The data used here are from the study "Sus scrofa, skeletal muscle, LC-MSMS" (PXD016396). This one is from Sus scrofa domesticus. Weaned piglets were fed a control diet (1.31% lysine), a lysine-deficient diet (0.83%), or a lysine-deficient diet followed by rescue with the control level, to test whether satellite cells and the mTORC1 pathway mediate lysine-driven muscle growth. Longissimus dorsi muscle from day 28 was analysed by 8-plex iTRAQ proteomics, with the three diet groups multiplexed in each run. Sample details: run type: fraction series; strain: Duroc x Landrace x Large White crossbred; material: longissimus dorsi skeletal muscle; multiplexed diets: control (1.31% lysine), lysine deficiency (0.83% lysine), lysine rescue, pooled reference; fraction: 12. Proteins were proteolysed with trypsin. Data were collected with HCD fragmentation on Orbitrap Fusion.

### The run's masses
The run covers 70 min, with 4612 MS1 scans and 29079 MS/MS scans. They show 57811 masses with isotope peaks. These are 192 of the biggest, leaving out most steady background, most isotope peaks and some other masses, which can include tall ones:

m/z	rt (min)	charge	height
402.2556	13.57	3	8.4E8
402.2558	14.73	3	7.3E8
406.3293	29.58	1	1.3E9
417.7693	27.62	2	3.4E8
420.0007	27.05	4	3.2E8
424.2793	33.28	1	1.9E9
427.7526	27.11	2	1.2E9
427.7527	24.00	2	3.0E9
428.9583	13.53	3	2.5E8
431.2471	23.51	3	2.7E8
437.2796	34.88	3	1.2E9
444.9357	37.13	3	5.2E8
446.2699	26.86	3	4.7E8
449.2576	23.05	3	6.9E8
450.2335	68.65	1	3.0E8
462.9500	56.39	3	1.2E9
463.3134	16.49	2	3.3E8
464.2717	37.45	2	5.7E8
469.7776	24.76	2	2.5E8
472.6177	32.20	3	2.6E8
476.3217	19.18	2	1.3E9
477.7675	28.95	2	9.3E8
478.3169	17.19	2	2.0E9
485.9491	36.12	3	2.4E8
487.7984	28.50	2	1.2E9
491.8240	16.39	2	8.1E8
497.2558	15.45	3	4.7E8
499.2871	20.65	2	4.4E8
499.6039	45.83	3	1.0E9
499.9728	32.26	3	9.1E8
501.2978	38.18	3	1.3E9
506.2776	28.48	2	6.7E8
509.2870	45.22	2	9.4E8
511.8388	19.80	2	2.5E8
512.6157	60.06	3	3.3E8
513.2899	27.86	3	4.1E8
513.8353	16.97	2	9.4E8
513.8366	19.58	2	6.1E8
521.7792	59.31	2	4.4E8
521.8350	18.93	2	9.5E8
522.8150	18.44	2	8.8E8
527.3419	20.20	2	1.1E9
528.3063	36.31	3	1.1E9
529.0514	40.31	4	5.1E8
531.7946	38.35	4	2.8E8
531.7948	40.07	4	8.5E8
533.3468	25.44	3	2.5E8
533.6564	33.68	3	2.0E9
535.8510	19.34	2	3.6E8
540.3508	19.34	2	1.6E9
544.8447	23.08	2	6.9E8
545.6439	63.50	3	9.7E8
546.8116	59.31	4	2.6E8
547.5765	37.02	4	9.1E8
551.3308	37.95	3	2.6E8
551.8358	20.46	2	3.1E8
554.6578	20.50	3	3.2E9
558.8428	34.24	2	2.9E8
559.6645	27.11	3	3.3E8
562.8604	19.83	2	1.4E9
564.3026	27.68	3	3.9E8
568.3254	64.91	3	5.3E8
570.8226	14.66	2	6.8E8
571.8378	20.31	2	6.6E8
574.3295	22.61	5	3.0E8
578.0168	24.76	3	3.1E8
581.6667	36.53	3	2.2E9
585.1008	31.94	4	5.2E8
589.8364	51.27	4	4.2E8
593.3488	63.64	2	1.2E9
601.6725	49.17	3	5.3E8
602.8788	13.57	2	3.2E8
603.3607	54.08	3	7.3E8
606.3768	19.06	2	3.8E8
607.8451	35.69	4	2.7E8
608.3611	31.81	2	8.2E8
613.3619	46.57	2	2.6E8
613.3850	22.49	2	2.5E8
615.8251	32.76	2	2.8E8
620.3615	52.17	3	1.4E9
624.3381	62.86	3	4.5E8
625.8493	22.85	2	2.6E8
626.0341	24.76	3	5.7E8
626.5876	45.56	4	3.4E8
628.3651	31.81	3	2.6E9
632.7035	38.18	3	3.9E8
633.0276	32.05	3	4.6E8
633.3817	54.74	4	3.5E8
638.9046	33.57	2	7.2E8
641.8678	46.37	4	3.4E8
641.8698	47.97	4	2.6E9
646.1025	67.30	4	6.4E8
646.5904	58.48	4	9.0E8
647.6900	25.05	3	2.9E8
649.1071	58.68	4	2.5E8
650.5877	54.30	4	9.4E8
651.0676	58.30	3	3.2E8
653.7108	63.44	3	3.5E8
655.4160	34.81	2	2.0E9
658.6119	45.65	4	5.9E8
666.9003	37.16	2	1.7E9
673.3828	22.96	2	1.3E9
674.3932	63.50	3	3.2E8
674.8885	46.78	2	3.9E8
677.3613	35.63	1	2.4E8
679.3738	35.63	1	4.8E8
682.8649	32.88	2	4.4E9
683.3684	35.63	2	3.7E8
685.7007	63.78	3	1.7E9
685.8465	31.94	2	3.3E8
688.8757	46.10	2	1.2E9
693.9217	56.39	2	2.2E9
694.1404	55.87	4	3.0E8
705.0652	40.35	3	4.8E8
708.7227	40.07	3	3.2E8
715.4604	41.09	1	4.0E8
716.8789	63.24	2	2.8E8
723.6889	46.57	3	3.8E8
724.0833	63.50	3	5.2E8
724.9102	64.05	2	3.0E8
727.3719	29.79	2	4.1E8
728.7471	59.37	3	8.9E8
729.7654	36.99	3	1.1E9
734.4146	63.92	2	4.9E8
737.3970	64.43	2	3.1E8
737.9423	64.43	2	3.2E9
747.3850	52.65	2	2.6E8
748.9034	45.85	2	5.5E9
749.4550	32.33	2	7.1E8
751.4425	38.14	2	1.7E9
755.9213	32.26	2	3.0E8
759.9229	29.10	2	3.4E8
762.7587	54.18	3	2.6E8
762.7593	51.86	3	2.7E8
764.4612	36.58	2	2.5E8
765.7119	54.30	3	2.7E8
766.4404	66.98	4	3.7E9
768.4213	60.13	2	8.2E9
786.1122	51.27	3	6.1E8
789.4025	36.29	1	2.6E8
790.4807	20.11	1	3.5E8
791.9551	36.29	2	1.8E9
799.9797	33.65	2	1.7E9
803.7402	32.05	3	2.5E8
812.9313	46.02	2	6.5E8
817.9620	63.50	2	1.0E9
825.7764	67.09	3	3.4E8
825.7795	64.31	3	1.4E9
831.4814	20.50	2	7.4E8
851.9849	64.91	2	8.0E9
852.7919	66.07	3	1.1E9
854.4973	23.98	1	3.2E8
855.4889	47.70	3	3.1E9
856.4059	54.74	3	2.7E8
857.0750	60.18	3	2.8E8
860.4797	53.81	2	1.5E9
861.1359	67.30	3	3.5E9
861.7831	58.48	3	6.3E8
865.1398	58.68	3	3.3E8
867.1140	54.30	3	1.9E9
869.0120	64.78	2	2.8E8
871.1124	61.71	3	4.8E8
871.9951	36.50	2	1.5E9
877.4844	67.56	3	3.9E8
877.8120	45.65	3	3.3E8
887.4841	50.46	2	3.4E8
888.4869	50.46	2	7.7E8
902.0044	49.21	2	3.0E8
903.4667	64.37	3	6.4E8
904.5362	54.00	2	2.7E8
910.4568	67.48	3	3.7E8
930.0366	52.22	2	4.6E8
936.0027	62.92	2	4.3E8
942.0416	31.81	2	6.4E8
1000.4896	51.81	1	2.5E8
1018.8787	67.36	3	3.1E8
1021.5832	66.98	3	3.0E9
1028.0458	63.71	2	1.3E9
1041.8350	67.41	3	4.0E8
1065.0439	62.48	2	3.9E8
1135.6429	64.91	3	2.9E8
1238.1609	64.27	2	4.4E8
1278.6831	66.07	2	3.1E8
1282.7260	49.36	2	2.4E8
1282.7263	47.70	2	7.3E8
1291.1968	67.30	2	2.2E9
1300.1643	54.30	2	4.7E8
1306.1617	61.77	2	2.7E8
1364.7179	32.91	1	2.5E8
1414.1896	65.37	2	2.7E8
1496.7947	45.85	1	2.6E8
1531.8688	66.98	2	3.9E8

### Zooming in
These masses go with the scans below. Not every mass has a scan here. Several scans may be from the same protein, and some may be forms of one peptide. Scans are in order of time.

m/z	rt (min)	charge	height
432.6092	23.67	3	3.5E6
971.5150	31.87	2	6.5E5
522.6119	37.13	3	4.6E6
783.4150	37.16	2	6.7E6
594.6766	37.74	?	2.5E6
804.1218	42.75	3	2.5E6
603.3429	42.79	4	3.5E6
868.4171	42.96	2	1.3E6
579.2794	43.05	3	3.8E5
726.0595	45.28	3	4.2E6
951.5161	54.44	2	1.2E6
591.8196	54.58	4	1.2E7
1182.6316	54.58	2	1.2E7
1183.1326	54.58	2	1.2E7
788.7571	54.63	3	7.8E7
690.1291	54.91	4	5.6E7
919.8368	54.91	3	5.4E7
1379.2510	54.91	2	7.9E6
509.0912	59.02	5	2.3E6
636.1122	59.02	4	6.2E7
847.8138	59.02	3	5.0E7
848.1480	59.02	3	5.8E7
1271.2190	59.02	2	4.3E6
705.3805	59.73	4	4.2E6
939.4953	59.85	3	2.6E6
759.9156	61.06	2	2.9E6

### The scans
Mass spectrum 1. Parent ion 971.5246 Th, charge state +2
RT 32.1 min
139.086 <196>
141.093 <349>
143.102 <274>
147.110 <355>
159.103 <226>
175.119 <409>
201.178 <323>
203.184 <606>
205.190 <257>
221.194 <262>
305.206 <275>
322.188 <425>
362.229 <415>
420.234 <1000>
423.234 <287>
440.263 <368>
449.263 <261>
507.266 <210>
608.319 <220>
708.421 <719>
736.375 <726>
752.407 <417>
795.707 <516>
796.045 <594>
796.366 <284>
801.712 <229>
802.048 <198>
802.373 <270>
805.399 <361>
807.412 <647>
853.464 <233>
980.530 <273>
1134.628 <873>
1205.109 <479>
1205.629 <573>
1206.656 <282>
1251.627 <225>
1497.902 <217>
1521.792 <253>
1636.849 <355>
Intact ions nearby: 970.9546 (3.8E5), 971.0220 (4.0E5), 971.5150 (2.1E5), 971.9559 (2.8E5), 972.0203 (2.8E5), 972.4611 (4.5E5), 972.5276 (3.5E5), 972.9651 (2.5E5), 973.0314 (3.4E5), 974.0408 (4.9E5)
Ions assigned:
y1	175.119
b1	420.234
y4-NH3	423.234
y4	440.263
b2	507.266
b3	608.319
b4	736.375
y7	752.407
b5	807.412
y8	853.464
y11	1134.628
y15	1521.792
Proposed sequence: [iTRAQ8plex]-DSTQAPAITPQSPPAR as its M+1 isotope
Posterior probability: 99%
Alternatives: none close

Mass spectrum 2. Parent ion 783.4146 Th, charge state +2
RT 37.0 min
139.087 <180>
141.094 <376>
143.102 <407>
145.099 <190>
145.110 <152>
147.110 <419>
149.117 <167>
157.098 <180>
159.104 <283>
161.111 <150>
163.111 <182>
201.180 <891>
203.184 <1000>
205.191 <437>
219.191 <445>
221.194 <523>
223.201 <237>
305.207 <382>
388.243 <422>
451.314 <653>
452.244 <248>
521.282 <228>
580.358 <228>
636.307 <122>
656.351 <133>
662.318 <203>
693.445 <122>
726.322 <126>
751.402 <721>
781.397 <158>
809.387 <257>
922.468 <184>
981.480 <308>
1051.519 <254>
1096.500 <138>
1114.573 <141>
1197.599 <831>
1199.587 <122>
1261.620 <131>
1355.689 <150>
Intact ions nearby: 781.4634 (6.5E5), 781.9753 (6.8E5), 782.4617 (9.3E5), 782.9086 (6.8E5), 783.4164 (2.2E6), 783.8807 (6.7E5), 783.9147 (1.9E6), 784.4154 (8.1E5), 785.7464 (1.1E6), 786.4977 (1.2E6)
Ions assigned:
y1	451.314
b1	452.244
y2	580.358
b4-CH4SO	662.318
y3	693.445
b4	726.322
b5-CH4SO	809.387
b6-CH4SO	922.468
b7-CH4SO	1051.519
y7	1114.573
Proposed sequence: [iTRAQ8plex]-M[Oxidation]GGC[Carbamidomethyl]FLEK[iTRAQ8plex]
Posterior probability: 85%
Alternatives: none close

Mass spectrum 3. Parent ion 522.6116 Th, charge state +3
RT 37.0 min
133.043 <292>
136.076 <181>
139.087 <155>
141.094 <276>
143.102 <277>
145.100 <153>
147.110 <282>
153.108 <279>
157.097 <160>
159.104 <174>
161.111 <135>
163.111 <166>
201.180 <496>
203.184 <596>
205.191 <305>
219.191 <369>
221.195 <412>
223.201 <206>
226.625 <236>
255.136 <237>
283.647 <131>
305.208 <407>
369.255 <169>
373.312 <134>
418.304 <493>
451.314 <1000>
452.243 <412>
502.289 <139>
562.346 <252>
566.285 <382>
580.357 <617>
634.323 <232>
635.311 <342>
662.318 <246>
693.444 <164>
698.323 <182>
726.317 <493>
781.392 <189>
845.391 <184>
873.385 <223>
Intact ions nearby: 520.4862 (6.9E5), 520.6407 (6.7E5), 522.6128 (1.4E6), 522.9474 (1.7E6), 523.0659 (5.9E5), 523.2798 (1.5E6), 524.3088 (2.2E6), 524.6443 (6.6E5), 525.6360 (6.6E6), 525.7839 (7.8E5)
Same neutral mass as scan 2, in a different charge state and at about the same time. The peaks in common include scan 2's b1, b4, y1, y2 and y3.
Ions assigned:
immonium C(cam)	133.043
y1	451.314
b1	452.243
b3-CH4SO	502.289
y2-H2O	562.346
b3	566.285
y2	580.357
b4-CH4SO	662.318
y3	693.444
a4	698.323
b4	726.317
a5	845.391
b5	873.385
Proposed sequence: [iTRAQ8plex]-M[Oxidation]GGC[Carbamidomethyl]FLEK[iTRAQ8plex]
Posterior probability: 99%
Alternatives: none close

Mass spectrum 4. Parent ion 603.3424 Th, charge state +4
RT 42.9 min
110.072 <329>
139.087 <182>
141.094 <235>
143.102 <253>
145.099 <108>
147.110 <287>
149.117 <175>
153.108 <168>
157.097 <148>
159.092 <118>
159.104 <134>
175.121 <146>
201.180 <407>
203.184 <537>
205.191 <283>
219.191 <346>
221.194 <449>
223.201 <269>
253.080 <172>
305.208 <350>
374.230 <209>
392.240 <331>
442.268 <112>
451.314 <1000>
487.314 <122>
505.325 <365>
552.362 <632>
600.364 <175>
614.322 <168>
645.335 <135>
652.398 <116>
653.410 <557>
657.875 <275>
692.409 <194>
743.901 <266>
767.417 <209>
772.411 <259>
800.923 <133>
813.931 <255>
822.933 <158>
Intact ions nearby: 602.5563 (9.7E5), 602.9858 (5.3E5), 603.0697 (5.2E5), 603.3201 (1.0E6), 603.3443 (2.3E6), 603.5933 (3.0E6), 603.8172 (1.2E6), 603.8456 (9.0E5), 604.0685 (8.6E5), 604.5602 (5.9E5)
Ions assigned:
b1	392.240
y1	451.314
b2-H2O	487.314
b2	505.325
y2	552.362
b5++	600.364
b3	652.398
y3	653.410
b6++	657.875
b8++	743.901
b4	767.417
b9++	772.411
b10-H2O++	813.931
b10++	822.933
Proposed sequence: [iTRAQ8plex]-SLFDK[iTRAQ8plex]DGDGTITTK[iTRAQ8plex]
Posterior probability: 99%
Alternatives: none close

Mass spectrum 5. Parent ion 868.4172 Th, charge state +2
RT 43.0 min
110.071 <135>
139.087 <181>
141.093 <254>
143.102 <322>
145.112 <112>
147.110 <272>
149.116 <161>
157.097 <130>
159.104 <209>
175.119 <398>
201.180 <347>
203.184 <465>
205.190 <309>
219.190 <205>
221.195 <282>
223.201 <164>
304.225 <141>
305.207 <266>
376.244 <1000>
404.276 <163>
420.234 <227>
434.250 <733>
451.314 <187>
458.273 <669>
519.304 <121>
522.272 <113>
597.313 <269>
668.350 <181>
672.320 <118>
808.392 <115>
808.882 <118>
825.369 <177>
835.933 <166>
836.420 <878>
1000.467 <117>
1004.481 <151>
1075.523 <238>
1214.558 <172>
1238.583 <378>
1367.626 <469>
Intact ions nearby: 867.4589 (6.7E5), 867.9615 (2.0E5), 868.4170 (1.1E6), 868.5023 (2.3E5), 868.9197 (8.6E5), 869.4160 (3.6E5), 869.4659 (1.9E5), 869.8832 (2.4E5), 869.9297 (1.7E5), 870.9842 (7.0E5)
Ions assigned:
y1	175.119
b1	434.250
y4	522.272
b2	597.313
b3	668.350
b6	1000.467
y9-CH4SO	1004.481
b8	1214.558
y11-CH4SO	1238.583
Proposed sequence: [iTRAQ8plex]-EYAC[Carbamidomethyl]TAVDM[Oxidation]ISR
Posterior probability: 99%
Alternatives: none close

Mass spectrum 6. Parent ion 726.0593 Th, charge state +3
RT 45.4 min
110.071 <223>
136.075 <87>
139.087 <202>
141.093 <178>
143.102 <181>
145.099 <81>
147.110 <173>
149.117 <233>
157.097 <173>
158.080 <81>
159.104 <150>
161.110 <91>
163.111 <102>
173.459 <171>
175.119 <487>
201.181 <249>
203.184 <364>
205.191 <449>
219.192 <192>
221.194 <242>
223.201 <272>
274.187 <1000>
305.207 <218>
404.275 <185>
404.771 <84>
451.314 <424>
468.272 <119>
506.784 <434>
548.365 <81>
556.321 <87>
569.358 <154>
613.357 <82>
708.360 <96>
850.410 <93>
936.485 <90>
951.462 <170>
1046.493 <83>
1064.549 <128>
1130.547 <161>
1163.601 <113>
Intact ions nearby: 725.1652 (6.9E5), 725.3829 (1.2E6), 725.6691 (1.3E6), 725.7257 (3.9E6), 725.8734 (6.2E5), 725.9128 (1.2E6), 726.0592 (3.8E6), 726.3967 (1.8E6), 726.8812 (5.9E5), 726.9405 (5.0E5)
Ions assigned:
y1	175.119
y2	274.187
b3++	506.784
b4++	556.321
y7	850.410
y8	951.462
y9	1064.549
y10	1163.601
Proposed sequence: [iTRAQ8plex]-C[Carbamidomethyl]K[iTRAQ8plex]DVLTGQEFDVR as its M+1 isotope
Posterior probability: 99%
Alternatives: none close

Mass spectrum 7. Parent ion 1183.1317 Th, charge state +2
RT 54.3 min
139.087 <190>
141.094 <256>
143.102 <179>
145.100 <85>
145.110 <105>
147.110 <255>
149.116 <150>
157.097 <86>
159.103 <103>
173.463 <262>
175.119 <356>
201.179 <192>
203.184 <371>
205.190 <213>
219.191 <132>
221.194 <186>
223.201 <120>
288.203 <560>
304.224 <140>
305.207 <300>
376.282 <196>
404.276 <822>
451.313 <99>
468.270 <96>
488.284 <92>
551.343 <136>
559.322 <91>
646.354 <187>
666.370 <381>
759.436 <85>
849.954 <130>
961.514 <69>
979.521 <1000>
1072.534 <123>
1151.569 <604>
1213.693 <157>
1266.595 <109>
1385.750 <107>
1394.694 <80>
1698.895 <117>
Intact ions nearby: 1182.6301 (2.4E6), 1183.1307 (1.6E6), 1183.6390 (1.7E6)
Ions assigned:
y1	175.119
y2	288.203
a1	376.282
b1	404.276
y4	488.284
b2	551.343
y5	559.322
y6	646.354
b3	666.370
y7	759.436
y13++	849.954
y9-H2O	961.514
y9	979.521
y11	1151.569
b5	1213.693
y12	1266.595
b7	1385.750
y13	1698.895
Proposed sequence: [iTRAQ8plex]-VFDK[iTRAQ8plex]DGN[Deamidated]GYISAAELR as its M+1 isotope
Posterior probability: 90%
Alternatives: none close

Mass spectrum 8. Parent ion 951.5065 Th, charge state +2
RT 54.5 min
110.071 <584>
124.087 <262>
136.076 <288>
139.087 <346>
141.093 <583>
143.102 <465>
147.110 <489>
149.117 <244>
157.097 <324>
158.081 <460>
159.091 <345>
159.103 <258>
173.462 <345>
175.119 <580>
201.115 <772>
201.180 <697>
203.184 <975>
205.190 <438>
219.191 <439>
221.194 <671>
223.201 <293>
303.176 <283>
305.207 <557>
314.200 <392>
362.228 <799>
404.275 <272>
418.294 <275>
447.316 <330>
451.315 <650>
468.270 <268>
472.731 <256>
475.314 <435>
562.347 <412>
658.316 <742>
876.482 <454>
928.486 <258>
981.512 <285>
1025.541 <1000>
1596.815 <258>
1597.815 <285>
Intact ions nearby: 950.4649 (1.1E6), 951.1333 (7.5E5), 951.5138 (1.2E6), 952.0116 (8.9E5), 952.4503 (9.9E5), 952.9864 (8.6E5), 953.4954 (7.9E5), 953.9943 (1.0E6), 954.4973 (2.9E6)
Ions assigned:
immonium Y	136.076
immonium W	159.091
y1	175.119
b1	362.228
a2	447.316
b2	475.314
b3	562.347
b5	876.482
y8	928.486
y9	1025.541
Proposed sequence: [iTRAQ8plex]-GLSWQPPPYTPTPR as its M+1 isotope
Posterior probability: 80%
Alternatives: none close

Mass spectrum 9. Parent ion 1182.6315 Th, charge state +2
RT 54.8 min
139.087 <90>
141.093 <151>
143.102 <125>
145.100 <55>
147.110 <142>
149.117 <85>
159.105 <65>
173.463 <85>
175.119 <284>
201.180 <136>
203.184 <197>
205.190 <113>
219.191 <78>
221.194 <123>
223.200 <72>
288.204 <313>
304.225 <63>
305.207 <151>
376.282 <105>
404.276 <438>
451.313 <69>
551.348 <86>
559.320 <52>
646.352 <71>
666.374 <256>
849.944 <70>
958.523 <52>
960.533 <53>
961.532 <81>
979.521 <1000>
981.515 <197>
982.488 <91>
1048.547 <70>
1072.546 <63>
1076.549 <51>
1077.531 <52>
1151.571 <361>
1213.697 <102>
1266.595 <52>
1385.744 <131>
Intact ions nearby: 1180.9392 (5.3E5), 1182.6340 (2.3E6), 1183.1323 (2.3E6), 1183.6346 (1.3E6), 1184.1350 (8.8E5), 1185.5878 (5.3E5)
Ions assigned:
y1	175.119
y2	288.204
a1	376.282
b1	404.276
b2	551.348
y5	559.320
y6	646.352
b3	666.374
y13++	849.944
y9	979.521
y10-H2O	1076.549
y10-NH3	1077.531
y11	1151.571
b5	1213.697
y12	1266.595
b7	1385.744
Proposed sequence: [iTRAQ8plex]-VFDK[iTRAQ8plex]DGN[Deamidated]GYISAAELR
Posterior probability: 99%
Alternatives: none close

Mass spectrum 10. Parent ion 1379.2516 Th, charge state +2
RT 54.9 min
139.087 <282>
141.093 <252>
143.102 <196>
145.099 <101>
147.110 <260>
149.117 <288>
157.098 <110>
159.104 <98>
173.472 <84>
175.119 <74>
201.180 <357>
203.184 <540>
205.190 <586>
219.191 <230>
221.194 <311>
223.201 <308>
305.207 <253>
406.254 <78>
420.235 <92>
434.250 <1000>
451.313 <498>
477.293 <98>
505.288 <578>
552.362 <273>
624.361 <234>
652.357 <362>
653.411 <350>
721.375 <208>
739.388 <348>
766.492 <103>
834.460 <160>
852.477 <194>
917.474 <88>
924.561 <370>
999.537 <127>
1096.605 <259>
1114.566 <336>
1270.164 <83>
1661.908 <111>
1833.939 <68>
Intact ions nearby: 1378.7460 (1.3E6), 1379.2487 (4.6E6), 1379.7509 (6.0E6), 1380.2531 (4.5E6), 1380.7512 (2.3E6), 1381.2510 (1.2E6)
Relative to scan 4, this peptide measures about 347.15 Da heavier. Recurring here: scan 4's y1, y2 and y3. Moved by the same mass, divided by the ion's charge: that scan's b1 to 739.388 (b4 here), b2 to 852.477 (b5 here), b3 to 999.537 (b6 here), b4 to 1114.566 (b7 here), b8++ to 917.474 (b11++ here).
Ions assigned:
a1	406.254
b1	434.250
y1	451.313
a2	477.293
b2	505.288
y2	552.362
a3	624.361
b3	652.357
y3	653.411
b4-H2O	721.375
b4	739.388
y4	766.492
b5-H2O	834.460
b5	852.477
b11++	917.474
y6	924.561
b6	999.537
y8	1096.605
b7	1114.566
b9	1661.908
b11	1833.939
Proposed sequence: [iTRAQ8plex]-EAFSLFDK[iTRAQ8plex]DGDGTITTK[iTRAQ8plex]
Posterior probability: 99%
Alternatives: none close

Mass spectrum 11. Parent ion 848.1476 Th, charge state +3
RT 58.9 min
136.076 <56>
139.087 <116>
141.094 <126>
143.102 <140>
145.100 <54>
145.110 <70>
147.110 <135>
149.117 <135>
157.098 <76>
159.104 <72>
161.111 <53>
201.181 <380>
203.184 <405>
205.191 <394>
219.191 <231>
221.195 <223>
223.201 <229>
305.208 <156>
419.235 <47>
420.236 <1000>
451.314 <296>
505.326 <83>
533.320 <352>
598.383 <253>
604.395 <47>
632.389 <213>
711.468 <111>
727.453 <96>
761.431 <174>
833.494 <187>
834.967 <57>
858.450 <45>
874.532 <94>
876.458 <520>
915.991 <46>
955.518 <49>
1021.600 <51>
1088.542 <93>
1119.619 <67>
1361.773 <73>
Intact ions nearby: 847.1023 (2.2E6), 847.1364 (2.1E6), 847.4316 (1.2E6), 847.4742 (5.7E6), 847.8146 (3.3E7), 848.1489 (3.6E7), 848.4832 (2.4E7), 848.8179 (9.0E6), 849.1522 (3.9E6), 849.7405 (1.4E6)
Ions assigned:
immonium Y	136.076
b1	420.236
y1	451.314
a2	505.326
b2	533.320
y2	598.383
a3	604.395
b3	632.389
y3	711.468
y6++	727.453
b4	761.431
y8++	833.494
b5-H2O	858.450
y4	874.532
b5	876.458
b10++	915.991
y10++	955.518
y5	1021.600
b7	1088.542
Proposed sequence: [iTRAQ8plex]-DIVEDPDK[iTRAQ8plex]FYIFK[iTRAQ8plex] as its M+1 isotope
Posterior probability: 99%
Alternatives: none close

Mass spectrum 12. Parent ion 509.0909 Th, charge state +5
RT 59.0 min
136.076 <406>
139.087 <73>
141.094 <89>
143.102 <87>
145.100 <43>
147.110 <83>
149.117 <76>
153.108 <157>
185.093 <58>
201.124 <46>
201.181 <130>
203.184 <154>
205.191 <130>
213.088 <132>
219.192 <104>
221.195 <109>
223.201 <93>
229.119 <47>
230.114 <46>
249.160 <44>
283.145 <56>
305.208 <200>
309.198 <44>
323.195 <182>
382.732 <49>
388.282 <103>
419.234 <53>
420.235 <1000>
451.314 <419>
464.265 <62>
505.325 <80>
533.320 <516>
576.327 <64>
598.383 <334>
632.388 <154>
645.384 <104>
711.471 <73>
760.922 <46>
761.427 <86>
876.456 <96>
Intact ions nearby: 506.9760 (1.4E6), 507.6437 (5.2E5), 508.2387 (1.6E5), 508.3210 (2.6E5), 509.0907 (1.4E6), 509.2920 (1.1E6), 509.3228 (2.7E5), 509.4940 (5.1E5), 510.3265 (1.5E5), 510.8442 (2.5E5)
Ions assigned:
immonium Y	136.076
int DP-CO	185.093
int DP	213.088
tag ion	305.208
b1	420.235
y1	451.314
a2	505.325
b2	533.320
y2	598.383
b3	632.388
int PDK[iTRAQ8plex]	645.384
y3	711.471
b8++	760.922
b4	761.427
b5	876.456
Proposed sequence: [iTRAQ8plex]-DIVEDPDK[iTRAQ8plex]FYIFK[iTRAQ8plex]
Posterior probability: 99%
Alternatives: none close

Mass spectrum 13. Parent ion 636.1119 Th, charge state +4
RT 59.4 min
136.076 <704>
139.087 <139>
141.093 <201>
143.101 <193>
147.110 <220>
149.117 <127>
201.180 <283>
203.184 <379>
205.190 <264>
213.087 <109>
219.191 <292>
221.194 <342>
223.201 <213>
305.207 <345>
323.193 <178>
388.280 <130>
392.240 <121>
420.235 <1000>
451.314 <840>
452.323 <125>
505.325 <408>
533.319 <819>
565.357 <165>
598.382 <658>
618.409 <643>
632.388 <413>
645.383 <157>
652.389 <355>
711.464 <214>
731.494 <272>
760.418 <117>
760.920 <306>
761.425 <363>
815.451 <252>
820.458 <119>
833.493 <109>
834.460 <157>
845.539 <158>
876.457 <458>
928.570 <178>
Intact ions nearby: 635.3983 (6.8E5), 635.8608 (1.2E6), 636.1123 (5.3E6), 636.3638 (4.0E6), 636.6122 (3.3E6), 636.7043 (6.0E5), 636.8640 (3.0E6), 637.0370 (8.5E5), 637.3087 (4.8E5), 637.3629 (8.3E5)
The same neutral mass as scan 12, in a different charge state and at about the same time. Shared peaks include scan 12's b2, b3, b4, b5, b8++, y1, y2 and y3.
Ions assigned:
immonium Y	136.076
int DP	213.087
a1	392.240
b1	420.235
y1	451.314
a2	505.325
b2	533.319
y2	598.382
b3	632.388
int PDK[iTRAQ8plex]	645.383
y3	711.464
b8++	760.920
b4	761.425
y8++	833.493
b9++	834.460
b5	876.457
Proposed sequence: [iTRAQ8plex]-DIVEDPDK[iTRAQ8plex]FYIFK[iTRAQ8plex]
Posterior probability: 99%
Alternatives: none close

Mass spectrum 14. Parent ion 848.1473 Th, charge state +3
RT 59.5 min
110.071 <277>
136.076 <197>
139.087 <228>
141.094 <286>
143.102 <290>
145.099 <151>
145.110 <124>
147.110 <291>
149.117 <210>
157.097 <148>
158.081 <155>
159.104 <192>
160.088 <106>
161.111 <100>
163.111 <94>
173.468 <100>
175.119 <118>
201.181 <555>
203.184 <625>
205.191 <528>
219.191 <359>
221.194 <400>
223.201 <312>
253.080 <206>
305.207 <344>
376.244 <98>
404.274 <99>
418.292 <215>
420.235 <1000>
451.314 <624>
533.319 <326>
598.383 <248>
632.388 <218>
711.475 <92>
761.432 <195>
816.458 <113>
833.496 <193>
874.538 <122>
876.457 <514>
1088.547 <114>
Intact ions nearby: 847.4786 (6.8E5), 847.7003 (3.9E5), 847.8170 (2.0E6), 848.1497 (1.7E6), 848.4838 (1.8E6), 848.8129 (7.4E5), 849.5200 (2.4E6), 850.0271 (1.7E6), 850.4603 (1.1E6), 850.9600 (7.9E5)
Ions assigned:
immonium Y	136.076
b1	420.235
y1	451.314
b2	533.319
y2	598.383
b3	632.388
y3	711.475
b4	761.432
y8++	833.496
y4	874.538
b5	876.457
b7	1088.547
Proposed sequence: [iTRAQ8plex]-DIVEDPDK[iTRAQ8plex]FYIFK[iTRAQ8plex] as its M+1 isotope
Posterior probability: 99%
Alternatives: none close

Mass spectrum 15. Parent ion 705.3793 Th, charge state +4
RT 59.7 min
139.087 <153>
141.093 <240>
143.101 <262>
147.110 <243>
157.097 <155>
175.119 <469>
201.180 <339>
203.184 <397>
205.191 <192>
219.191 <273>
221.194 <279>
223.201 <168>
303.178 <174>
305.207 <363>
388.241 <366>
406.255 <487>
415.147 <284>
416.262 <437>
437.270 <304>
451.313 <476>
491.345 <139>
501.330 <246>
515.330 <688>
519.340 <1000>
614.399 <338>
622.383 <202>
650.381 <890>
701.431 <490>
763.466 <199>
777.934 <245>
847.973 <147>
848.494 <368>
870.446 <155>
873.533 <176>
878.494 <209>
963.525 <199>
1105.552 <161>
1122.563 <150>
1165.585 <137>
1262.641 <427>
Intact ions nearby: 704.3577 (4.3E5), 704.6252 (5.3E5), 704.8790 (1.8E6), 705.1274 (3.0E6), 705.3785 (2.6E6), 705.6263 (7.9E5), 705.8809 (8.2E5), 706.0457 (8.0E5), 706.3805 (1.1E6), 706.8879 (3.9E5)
Ions assigned:
y1	175.119
y2	303.178
b1	406.255
int PSDD	415.147
y3	416.262
a2	491.345
b2-H2O	501.330
y4	515.330
b2	519.340
y5	614.399
a3	622.383
b3	650.381
y6	701.431
b4	763.466
b8++	777.934
y12++	847.973
y7	848.494
b5	878.494
y8	963.525
b7-NH3	1105.552
b7	1122.563
y10	1165.585
y11	1262.641
Proposed sequence: [iTRAQ8plex]-TLMLN[Deamidated]EDK[iTRAQ8plex]PSDDFSVVLQR as its M+2 isotope
Posterior probability: 90%
Alternatives: none close

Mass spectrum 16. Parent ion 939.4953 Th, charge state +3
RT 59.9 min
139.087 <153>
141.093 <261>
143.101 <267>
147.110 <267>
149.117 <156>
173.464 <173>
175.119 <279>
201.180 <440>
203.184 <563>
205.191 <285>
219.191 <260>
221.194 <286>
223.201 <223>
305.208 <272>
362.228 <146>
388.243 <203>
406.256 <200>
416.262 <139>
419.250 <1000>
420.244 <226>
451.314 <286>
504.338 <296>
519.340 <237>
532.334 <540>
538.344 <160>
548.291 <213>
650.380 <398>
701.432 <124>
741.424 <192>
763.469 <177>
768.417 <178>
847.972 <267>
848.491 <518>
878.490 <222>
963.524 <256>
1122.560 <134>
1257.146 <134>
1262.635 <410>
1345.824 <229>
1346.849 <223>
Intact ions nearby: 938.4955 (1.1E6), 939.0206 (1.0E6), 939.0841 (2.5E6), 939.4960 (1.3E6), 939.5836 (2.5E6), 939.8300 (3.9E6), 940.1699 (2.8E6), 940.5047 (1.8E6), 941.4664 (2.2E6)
Ions assigned:
y1	175.119
b1	406.256
y3	416.262
b2	519.340
b3	650.380
y6	701.432
b4	763.469
y12++	847.972
y7	848.491
b5	878.490
y8	963.524
b7	1122.560
y11	1262.635
Proposed sequence: [iTRAQ8plex]-TLMLN[Deamidated]EDK[iTRAQ8plex]PSDDFSVVLQR
Posterior probability: 99%
Alternatives: none close

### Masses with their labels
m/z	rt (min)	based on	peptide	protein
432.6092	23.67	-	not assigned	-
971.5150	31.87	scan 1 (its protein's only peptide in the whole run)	[iTRAQ8plex]-DSTQAPAITPQSPPAR as its M+1 isotope	Carnitine O-palmitoyltransferase 2, mitochondrial (A0A8D1I9E8) (rests on one peptide)
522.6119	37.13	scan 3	[iTRAQ8plex]-M[Oxidation]GGC[Carbamidomethyl]FLEK[iTRAQ8plex]	SRL
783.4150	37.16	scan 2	[iTRAQ8plex]-M[Oxidation]GGC[Carbamidomethyl]FLEK[iTRAQ8plex]	SRL
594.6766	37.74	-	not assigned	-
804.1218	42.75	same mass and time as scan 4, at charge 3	[iTRAQ8plex]-SLFDK[iTRAQ8plex]DGDGTITTK[iTRAQ8plex]	CALM3
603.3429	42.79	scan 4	[iTRAQ8plex]-SLFDK[iTRAQ8plex]DGDGTITTK[iTRAQ8plex]	CALM3
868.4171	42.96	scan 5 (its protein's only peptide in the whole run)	[iTRAQ8plex]-EYAC[Carbamidomethyl]TAVDM[Oxidation]ISR	GPD2 (rests on one peptide)
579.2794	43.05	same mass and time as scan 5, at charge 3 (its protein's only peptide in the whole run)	[iTRAQ8plex]-EYAC[Carbamidomethyl]TAVDM[Oxidation]ISR	GPD2 (rests on one peptide)
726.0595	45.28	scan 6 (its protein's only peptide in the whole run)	[iTRAQ8plex]-C[Carbamidomethyl]K[iTRAQ8plex]DVLTGQEFDVR as its M+1 isotope	GPD2 (rests on one peptide)
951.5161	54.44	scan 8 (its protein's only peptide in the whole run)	[iTRAQ8plex]-GLSWQPPPYTPTPR as its M+1 isotope (uncertain)	HUWE1, if the peptide is right (rests on one peptide)
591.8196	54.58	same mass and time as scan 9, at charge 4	[iTRAQ8plex]-VFDK[iTRAQ8plex]DGN[Deamidated]GYISAAELR	CALM3
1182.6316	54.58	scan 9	[iTRAQ8plex]-VFDK[iTRAQ8plex]DGN[Deamidated]GYISAAELR	CALM3
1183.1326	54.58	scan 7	[iTRAQ8plex]-VFDK[iTRAQ8plex]DGN[Deamidated]GYISAAELR as its M+1 isotope	CALM3
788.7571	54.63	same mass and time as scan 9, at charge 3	[iTRAQ8plex]-VFDK[iTRAQ8plex]DGN[Deamidated]GYISAAELR	CALM3
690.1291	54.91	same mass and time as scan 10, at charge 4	[iTRAQ8plex]-EAFSLFDK[iTRAQ8plex]DGDGTITTK[iTRAQ8plex]	CALM3
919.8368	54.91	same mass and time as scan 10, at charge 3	[iTRAQ8plex]-EAFSLFDK[iTRAQ8plex]DGDGTITTK[iTRAQ8plex]	CALM3
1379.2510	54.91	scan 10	[iTRAQ8plex]-EAFSLFDK[iTRAQ8plex]DGDGTITTK[iTRAQ8plex]	CALM3
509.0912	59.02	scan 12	[iTRAQ8plex]-DIVEDPDK[iTRAQ8plex]FYIFK[iTRAQ8plex]	SRL
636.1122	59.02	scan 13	[iTRAQ8plex]-DIVEDPDK[iTRAQ8plex]FYIFK[iTRAQ8plex]	SRL
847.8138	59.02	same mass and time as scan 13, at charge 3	[iTRAQ8plex]-DIVEDPDK[iTRAQ8plex]FYIFK[iTRAQ8plex]	SRL
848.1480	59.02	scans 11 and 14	[iTRAQ8plex]-DIVEDPDK[iTRAQ8plex]FYIFK[iTRAQ8plex] as its M+1 isotope	SRL
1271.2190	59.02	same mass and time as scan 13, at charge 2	[iTRAQ8plex]-DIVEDPDK[iTRAQ8plex]FYIFK[iTRAQ8plex]	SRL
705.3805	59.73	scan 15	[iTRAQ8plex]-TLMLN[Deamidated]EDK[iTRAQ8plex]PSDDFSVVLQR as its M+2 isotope	SRL
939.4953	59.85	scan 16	[iTRAQ8plex]-TLMLN[Deamidated]EDK[iTRAQ8plex]PSDDFSVVLQR	SRL
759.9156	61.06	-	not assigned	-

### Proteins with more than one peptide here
- Scans 2, 3, 11, 12, 13, 14, 15 and 16: 3 peptides of Sarcalumenin (SRL, F1RK48). These scans cover residues 372-390, 701-713 and 754-761 of its 804 residues.
- Scans 4, 7, 9 and 10: 3 peptides of Calmodulin 3 (CALM3, A0A8W4FCR3). These scans cover residues 15-31 and 92-107 of its 214 residues.
- Scans 5 and 6: 2 peptides of Glycerol-3-phosphate dehydrogenase (GPD2, A0A286ZKW5). These scans cover residues 322-334 and 595-606 of its 779 residues.